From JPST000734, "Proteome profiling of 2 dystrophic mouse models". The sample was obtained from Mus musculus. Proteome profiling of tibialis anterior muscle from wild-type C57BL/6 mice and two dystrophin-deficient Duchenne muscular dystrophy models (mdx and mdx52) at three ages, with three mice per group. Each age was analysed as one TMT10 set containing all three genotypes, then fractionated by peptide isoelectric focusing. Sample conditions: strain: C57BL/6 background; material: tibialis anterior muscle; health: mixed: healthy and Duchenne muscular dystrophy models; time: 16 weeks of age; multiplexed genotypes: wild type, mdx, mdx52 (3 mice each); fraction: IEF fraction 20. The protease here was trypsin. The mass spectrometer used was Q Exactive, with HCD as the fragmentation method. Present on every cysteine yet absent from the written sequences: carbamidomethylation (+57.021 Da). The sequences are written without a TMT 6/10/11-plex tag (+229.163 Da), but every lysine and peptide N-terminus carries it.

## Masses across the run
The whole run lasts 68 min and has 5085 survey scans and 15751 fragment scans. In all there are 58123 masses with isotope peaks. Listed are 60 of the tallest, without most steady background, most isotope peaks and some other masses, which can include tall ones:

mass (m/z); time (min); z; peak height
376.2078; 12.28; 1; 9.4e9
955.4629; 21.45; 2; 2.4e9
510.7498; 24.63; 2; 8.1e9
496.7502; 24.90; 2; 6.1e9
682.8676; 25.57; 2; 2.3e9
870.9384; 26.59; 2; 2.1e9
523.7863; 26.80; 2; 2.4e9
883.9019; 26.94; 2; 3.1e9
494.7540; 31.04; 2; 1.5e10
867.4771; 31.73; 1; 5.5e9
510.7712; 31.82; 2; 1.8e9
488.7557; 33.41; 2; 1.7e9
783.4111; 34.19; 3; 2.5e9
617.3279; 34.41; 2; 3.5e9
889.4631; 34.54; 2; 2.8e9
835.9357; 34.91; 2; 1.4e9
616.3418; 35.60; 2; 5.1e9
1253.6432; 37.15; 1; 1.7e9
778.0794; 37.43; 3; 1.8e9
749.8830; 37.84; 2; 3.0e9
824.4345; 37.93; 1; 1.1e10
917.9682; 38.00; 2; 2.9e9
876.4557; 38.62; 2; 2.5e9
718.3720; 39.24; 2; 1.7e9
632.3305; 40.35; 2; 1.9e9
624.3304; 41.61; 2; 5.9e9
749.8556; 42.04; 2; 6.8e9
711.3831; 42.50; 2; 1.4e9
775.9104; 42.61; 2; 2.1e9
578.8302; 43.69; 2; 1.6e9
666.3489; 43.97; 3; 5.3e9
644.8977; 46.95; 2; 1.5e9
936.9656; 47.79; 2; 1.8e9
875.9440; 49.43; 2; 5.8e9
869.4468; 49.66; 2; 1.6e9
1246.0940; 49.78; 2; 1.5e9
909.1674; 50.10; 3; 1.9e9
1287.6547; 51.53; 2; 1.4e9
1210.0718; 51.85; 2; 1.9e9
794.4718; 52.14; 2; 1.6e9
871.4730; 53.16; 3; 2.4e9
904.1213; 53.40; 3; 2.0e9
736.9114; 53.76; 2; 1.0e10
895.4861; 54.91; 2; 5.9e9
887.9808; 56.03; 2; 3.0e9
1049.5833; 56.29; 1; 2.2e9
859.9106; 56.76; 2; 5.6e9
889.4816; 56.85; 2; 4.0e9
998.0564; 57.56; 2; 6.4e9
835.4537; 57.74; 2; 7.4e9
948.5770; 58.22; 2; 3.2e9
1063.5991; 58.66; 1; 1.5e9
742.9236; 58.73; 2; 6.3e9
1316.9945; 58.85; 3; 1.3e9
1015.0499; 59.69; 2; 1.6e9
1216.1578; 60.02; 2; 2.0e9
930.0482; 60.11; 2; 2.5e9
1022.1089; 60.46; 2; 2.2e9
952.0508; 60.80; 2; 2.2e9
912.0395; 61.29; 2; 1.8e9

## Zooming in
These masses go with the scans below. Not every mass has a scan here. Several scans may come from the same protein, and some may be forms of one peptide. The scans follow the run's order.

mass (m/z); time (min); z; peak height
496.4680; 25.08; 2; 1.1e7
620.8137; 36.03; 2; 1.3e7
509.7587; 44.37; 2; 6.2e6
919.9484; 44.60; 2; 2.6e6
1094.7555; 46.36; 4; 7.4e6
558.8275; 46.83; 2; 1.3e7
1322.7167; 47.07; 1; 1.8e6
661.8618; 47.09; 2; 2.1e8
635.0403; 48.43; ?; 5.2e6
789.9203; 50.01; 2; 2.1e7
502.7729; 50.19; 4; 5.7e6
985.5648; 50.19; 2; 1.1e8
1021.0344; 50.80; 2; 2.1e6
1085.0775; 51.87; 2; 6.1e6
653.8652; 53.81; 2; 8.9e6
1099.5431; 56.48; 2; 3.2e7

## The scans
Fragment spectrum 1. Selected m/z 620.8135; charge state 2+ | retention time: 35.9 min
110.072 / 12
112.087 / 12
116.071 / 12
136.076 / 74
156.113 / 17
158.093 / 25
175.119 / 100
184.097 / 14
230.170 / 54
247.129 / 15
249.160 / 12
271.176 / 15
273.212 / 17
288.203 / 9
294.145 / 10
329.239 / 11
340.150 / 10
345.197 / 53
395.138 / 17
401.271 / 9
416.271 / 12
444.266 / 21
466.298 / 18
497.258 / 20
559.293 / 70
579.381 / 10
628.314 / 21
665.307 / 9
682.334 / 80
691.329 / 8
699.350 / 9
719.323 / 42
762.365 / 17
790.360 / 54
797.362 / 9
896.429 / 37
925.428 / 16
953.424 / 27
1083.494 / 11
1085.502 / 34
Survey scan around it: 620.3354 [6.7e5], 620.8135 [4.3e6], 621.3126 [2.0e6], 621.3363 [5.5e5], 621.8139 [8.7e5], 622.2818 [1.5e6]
Proposed sequence: DVDCAYLR [99%]
Protein: Keratin, type II cuticular Hb1 (Krt81, Q9ERE2) (or a close relative), a common contaminant
Peaks accounted for:
175.12 → y1
682.33 → y5
136.08 → imm Y
559.29 → b3
790.36 → b5
230.17 → whole tag
345.20 → b1
719.32 → b4
896.43 → y7
953.42 → b6
158.09 → y1-NH3
444.27 → b2
762.37 → a5
395.14 → int(CAY)
925.43 → a6
271.18 → y2-NH3
112.09 → imm R-NH3
416.27 → a2
288.20 → y2
797.36 → y6
665.31 → y5-NH3
691.33 → a4

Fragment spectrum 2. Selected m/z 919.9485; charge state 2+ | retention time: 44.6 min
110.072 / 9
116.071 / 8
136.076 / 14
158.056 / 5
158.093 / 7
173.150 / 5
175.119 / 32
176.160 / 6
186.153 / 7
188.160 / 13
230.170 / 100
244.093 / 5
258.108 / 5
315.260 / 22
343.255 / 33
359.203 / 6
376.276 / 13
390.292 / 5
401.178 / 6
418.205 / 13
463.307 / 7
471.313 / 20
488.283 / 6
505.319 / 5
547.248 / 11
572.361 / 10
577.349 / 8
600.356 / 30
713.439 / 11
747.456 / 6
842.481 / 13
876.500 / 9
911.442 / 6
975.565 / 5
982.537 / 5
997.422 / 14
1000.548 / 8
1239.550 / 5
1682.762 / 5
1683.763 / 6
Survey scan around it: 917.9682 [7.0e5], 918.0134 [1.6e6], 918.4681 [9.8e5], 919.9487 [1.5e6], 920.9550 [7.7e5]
Proposed sequence: LQELEGTYEENER [99%]
Protein: Laminin subunit beta-2 (Lamb2, Q61292)
Peaks accounted for:
230.17 → whole tag
343.26 → b1
175.12 → y1
600.36 → b3
315.26 → a1
471.31 → b2
136.08 → imm Y
997.42 → y8
418.21 → y3
842.48 → b5
547.25 → y4
713.44 → b4
572.36 → a3
1000.55 → b7
158.09 → y1-NH3
911.44 → prec-NH3 2+
401.18 → y3-NH3
244.09 → int(EN)
1239.55 → y10
982.54 → b7-H2O
258.11 → int(QE)

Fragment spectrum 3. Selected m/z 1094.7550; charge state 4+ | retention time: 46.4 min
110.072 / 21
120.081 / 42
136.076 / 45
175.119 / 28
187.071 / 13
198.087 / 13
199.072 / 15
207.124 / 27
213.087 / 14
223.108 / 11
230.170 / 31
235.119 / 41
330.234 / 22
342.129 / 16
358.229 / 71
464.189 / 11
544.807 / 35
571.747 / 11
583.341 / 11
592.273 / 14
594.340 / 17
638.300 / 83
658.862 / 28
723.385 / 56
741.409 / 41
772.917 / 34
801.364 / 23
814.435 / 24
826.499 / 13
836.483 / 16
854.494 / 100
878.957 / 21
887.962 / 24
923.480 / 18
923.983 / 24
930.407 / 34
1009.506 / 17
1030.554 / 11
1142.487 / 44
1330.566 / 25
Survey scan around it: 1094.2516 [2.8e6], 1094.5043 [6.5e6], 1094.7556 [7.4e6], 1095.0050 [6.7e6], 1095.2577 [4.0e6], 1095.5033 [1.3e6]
Proposed sequence: QPQGTIPHVEEVTEAGDSEGEQSYFVSTPDEYPGGHDR isolated at M+2 [90%]
Protein: Synemin (Synm, Q70IV5)
Peaks accounted for:
854.49 → b6
638.30 → y6
358.23 → b1
723.39 → b11 2+
136.08 → imm Y
1142.49 → y10
120.08 → imm F
235.12 → int(PH)
741.41 → b5
544.81 → b8 2+
772.92 → b12 2+
930.41 → y8
230.17 → whole tag
175.12 → y1
658.86 → b10 2+
207.12 → int(PH-CO)
1330.57 → y12
923.98 → b15 2+ iso1
887.96 → b14 2+
814.44 → b13-H2O 2+
801.36 → y7
330.23 → a1
110.07 → imm H
878.96 → b14-H2O 2+
923.48 → b15 2+
1009.51 → b17 2+
594.34 → b9 2+
342.13 → int(PDE)
836.48 → b6-H2O
213.09 → int(PD)
592.27 → int(PHVEE)
187.07 → int(EG)
826.50 → a6
583.34 → b3
464.19 → int(PGGHD)
571.75 → y10 2+

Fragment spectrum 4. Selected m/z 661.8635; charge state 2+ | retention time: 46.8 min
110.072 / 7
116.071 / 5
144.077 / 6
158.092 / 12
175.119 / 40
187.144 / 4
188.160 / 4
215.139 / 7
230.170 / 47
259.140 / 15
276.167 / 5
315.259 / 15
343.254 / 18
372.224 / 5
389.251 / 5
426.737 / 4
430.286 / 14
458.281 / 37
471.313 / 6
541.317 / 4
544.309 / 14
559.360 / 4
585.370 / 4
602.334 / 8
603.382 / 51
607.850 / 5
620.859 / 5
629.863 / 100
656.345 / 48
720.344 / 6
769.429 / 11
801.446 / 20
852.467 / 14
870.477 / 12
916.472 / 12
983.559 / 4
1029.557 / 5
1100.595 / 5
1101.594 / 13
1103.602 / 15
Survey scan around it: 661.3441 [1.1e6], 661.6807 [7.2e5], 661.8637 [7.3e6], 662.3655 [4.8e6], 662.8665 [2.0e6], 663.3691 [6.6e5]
Proposed sequence: LDM[Oxidation]DLTLTR [99%]
Protein: Reticulon-2 (Rtn2, O70622)
Peaks accounted for:
629.86 → prec-CH4SO 2+
603.38 → y5
656.35 → b4-CH4SO
230.17 → whole tag
175.12 → y1
458.28 → b2
801.45 → y7-CH4SO
343.25 → b1
259.14 → y2-NH3
315.26 → a1
430.29 → a2
870.48 → b6-CH4SO
916.47 → b6-H2O
158.09 → y1-NH3
769.43 → b5-CH4SO
720.34 → b4
276.17 → y2
372.22 → y3-NH3
389.25 → y3
1029.56 → b7-H2O
541.32 → b3-CH4SO
585.37 → y5-H2O
983.56 → b7-CH4SO

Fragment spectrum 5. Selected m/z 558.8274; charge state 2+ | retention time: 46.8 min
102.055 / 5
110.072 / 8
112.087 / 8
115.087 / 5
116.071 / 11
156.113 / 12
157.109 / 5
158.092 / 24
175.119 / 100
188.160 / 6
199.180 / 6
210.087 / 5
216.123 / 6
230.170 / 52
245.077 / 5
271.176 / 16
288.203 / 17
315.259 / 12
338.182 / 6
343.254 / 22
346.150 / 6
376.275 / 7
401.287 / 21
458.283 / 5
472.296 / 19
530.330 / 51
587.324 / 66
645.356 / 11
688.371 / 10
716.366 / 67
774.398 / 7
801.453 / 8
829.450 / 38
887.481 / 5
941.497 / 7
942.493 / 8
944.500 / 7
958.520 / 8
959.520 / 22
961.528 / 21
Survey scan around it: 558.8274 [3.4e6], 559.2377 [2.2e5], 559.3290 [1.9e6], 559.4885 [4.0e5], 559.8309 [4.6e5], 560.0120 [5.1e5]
Proposed sequence: LEDELLR [95%]
Protein: Synemin (Synm, Q70IV5) (or a close relative)
Peaks accounted for:
175.12 → y1
716.37 → b4
587.32 → b3
230.17 → whole tag
530.33 → y4
829.45 → b5
158.09 → y1-NH3
343.25 → b1
401.29 → y3
472.30 → b2
288.20 → y2
271.18 → y2-NH3
315.26 → a1
645.36 → y5
688.37 → a4
112.09 → imm R-NH3
801.45 → a5
774.40 → y6
245.08 → int(ED)
102.06 → imm E
157.11 → y1-H2O

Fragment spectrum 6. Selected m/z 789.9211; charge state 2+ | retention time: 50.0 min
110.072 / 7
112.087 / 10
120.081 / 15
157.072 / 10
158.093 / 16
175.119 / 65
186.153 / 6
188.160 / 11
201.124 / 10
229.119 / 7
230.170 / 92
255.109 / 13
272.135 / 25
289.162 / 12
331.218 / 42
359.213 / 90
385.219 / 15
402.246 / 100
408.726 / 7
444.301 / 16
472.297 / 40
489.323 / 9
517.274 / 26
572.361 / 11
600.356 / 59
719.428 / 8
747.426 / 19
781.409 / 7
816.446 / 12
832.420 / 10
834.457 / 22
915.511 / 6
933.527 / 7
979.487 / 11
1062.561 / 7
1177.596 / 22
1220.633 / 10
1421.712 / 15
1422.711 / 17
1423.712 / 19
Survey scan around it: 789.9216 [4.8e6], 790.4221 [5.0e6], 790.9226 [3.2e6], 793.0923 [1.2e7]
Proposed sequence: ELQFSVEDINR [99%]
Protein: Ankyrin-1 (Ank1, Q02357)
Peaks accounted for:
402.25 → y3
230.17 → whole tag
359.21 → b1
175.12 → y1
600.36 → b3
331.22 → a1
472.30 → b2
517.27 → y4
272.14 → y2-NH3
1177.60 → b8
834.46 → b5
747.43 → b4
158.09 → y1-NH3
444.30 → a2
385.22 → y3-NH3
120.08 → imm F
289.16 → y2
816.45 → b5-H2O
979.49 → y8
572.36 → a3
201.12 → int(VE-CO)
832.42 → y7
112.09 → imm R-NH3
1220.63 → y10
719.43 → a4
229.12 → int(VE)
933.53 → b6
1062.56 → b7
781.41 → prec-NH3 2+
915.51 → b6-H2O

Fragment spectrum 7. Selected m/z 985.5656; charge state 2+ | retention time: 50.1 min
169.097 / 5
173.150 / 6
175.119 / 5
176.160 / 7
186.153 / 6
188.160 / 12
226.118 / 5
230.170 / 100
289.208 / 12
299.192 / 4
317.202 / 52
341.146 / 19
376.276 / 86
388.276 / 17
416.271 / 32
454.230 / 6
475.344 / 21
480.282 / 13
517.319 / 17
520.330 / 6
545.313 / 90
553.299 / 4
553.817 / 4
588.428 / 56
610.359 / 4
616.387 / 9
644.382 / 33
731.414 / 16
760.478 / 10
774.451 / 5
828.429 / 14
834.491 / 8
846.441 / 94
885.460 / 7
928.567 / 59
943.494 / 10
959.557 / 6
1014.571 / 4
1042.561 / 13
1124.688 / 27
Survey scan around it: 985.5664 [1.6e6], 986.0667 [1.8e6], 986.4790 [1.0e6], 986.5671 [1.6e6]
Proposed sequence: SVEVSDPVPAGDLVK [99%]
Protein: Protein-glutamine gamma-glutamyltransferase 2 (Tgm2, P21981)
Peaks accounted for:
230.17 → whole tag
846.44 → b6
545.31 → b3
376.28 → y1
928.57 → y7
588.43 → y3
317.20 → b1
644.38 → b4
416.27 → b2
1124.69 → y9
475.34 → y2
341.15 → int(PAGD)
517.32 → a3
388.28 → a2
731.41 → b5
828.43 → b6-H2O
1042.56 → b8
289.21 → a1
943.49 → b7
760.48 → y5
616.39 → a4
454.23 → int(PAGDL)
226.12 → int(PAG)
169.10 → int(PA)
1014.57 → a8
553.30 → int(PAGDLV)

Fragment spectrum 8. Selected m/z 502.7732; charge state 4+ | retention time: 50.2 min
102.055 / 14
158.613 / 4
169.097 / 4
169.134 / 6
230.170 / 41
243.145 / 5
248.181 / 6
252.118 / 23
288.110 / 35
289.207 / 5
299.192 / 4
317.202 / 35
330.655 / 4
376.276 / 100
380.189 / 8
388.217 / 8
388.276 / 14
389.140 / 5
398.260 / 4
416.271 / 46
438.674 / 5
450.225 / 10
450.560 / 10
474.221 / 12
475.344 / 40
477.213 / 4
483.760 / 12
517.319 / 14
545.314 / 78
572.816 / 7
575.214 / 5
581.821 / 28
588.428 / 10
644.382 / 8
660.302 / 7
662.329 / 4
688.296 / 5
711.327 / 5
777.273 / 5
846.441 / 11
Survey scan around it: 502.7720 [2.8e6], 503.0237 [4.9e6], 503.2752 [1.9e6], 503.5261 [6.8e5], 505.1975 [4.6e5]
Relative to scan 7, this peptide measures about 37.95 Da heavier. Recurring here: that scan's b1, b2, b3, b4, b6, y1, y2 and y3.
Proposed sequence: SVEVSDPVPAGDLVK plus a calcium ion in place of two protons (+37.947 Da), site not determined [90%]
Protein: Protein-glutamine gamma-glutamyltransferase 2 (Tgm2, P21981)
Peaks accounted for:
376.28 → y1
545.31 → b3
416.27 → b2
230.17 → whole tag
475.34 → y2
317.20 → b1
581.82 → y9 2+
388.28 → a2
102.06 → imm E
517.32 → a3
483.76 → y7 2+
846.44 → b6
588.43 → y3
644.38 → b4
572.82 → y9-H2O 2+
289.21 → a1
575.21 → int(PVPAGD[Cation:Ca])
398.26 → b2-H2O
169.10 → int(PA)

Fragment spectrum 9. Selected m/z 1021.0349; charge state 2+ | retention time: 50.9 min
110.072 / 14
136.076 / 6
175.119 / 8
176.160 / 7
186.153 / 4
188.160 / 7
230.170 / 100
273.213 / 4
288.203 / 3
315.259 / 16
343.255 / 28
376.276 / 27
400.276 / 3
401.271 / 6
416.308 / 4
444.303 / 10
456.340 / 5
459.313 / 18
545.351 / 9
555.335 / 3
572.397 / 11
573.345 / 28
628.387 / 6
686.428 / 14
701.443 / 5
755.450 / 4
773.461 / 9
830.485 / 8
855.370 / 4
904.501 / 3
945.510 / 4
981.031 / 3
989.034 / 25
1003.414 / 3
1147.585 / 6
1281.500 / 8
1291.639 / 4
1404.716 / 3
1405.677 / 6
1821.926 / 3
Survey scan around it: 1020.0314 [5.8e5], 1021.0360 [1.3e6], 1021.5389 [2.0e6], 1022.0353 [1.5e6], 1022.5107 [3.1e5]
Proposed sequence: LTELSMQDEELM[Oxidation]K [99%]
Protein: Mitochondrial import inner membrane translocase subunit Tim10 (Timm10, P62073)
Peaks accounted for:
230.17 → whole tag
343.26 → b1
573.35 → b3
376.28 → y1
989.03 → prec-CH4SO 2+
459.31 → y2-CH4SO
315.26 → a1
686.43 → b4
572.40 → y3-CH4SO
444.30 → b2
773.46 → b5
545.35 → a3
830.49 → y5-CH4SO
1147.59 → b8
1405.68 → b10
701.44 → y4-CH4SO
1291.64 → y9-CH4SO
945.51 → y6-CH4SO
755.45 → b5-H2O
416.31 → a2
904.50 → b6
1404.72 → y10-CH4SO
555.34 → b3-H2O

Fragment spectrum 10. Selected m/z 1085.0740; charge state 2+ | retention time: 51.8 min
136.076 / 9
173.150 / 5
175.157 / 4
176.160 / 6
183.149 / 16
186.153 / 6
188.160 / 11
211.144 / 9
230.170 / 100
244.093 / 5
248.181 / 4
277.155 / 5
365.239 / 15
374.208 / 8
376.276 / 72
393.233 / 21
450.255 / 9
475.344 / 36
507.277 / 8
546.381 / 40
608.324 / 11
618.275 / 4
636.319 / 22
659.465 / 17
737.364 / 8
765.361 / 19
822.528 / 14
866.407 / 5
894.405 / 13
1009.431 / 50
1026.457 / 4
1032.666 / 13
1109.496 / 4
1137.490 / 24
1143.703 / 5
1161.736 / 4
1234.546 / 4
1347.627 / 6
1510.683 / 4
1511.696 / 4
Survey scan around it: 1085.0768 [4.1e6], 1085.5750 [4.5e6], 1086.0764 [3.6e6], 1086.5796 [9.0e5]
Proposed sequence: YGGEEEDQPIYLAVK [99%]
Protein: Neudesin (Nenf, Q9CQ45)
Peaks accounted for:
230.17 → whole tag
376.28 → y1
1009.43 → b7
546.38 → y3
475.34 → y2
1137.49 → b8
636.32 → b4
393.23 → b1
765.36 → b5
659.47 → y4
183.15 → int(PI-CO)
365.24 → a1
822.53 → y5
894.41 → b6
1032.67 → y7
608.32 → a4
136.08 → imm Y
450.26 → b2
211.14 → int(PI)
507.28 → b3
374.21 → int(PIY)
737.36 → a5
1347.63 → b10
1143.70 → y8-NH3
866.41 → a6
244.09 → int(DQ)
277.16 → int(IY)
1109.50 → a8
1511.70 → b11 iso1
1234.55 → b9
1510.68 → b11

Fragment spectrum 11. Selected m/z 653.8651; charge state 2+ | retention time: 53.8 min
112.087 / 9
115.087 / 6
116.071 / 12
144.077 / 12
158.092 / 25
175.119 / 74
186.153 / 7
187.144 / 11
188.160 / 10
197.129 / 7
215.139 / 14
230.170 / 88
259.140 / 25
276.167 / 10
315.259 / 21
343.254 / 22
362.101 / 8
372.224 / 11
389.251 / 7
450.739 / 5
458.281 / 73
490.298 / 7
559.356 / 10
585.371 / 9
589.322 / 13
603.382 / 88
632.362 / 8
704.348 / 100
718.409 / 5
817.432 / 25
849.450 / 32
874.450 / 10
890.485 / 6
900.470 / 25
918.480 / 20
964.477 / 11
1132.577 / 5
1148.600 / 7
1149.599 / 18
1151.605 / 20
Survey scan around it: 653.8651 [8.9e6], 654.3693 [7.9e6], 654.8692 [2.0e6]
Relative to scan 4, the neutral mass is about 16.00 Da lighter. Recurring here: that scan's b1, b2, y1, y2, y3 and y5. Moved by the same mass: that scan's b4 to 704.35.
Proposed sequence: LDMDLTLTR [99%]
Protein: Reticulon-2 (Rtn2, O70622)
Peaks accounted for:
704.35 → b4
603.38 → y5
230.17 → whole tag
175.12 → y1
458.28 → b2
849.45 → y7
259.14 → y2-NH3
158.09 → y1-NH3
900.47 → b6-H2O
817.43 → b5
343.25 → b1
315.26 → a1
918.48 → b6
215.14 → int(LT)
589.32 → b3
187.14 → int(LT-CO)
964.48 → y8
372.22 → y3-NH3
276.17 → y2
112.09 → imm R-NH3
585.37 → y5-H2O
362.10 → int(DMD)
197.13 → int(LT-H2O)
389.25 → y3
490.30 → y4
890.49 → a6
718.41 → y6

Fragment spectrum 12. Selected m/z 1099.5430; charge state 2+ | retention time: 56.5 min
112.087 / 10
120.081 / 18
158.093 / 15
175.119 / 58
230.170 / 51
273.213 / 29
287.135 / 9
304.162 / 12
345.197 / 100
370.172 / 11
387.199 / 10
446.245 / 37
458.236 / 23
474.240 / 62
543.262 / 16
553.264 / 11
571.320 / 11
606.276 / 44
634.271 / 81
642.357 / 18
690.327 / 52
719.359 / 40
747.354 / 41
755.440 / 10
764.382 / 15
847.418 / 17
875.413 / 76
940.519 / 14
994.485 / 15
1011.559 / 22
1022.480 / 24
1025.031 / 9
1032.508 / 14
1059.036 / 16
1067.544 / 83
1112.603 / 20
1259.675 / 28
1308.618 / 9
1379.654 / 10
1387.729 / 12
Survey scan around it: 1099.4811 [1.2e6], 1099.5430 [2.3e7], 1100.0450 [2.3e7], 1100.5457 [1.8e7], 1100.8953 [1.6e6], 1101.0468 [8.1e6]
Proposed sequence: DECLQFTANALALAM[Oxidation]ER [99%]
Protein: Proteasome subunit beta type-6 (Psmb6, Q60692)
Peaks accounted for:
345.20 → b1
1067.54 → prec-CH4SO 2+
634.27 → b3
875.41 → b5
474.24 → b2
175.12 → y1
230.17 → whole tag
606.28 → a3
747.35 → b4
719.36 → a4
446.25 → a2
1259.68 → y12-CH4SO
1022.48 → b6
458.24 → y4-CH4SO
1011.56 → y10-CH4SO
1112.60 → y11-CH4SO
120.08 → imm F
642.36 → y6-CH4SO
847.42 → a5
158.09 → y1-NH3
994.49 → a6
940.52 → y9-CH4SO
304.16 → y2
1387.73 → y13-CH4SO
571.32 → y5-CH4SO
1379.65 → b10
387.20 → y3-CH4SO
755.44 → y7-CH4SO
112.09 → imm R-NH3
1308.62 → b9
287.14 → y2-NH3

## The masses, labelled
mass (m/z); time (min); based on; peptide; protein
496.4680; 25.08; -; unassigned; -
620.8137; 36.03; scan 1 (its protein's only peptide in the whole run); DVDCAYLR; Krt81 (or a close relative), a contaminant (rests on one peptide)
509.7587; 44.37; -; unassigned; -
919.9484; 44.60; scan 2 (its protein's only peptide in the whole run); LQELEGTYEENER; Lamb2 (rests on one peptide)
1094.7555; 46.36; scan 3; QPQGTIPHVEEVTEAGDSEGEQSYFVSTPDEYPGGHDR isolated at M+2; Synm
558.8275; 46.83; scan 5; LEDELLR; Synm (or a close relative)
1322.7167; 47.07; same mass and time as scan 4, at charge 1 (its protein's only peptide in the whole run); LDM[Oxidation]DLTLTR; Rtn2 (rests on one peptide)
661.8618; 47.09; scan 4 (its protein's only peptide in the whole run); LDM[Oxidation]DLTLTR; Rtn2 (rests on one peptide)
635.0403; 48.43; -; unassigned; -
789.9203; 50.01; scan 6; ELQFSVEDINR; Ank1
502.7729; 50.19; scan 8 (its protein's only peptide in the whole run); SVEVSDPVPAGDLVK plus a calcium ion in place of two protons (+37.947 Da), site not determined; Tgm2 (rests on one peptide)
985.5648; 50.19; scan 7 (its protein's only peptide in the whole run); SVEVSDPVPAGDLVK; Tgm2 (rests on one peptide)
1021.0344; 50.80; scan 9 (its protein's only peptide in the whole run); LTELSMQDEELM[Oxidation]K; Timm10 (rests on one peptide)
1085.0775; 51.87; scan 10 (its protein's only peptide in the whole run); YGGEEEDQPIYLAVK; Nenf (rests on one peptide)
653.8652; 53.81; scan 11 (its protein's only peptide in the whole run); LDMDLTLTR; Rtn2 (rests on one peptide)
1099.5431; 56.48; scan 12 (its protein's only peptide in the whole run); DECLQFTANALALAM[Oxidation]ER; Psmb6 (rests on one peptide)

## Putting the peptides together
- Scans 3 and 5: 2 peptides of Synemin (Synm, Q70IV5). These scans cover residues 251-257 and 807-844 of its 1561 residues. 1 of the peptides could also come from a close relative.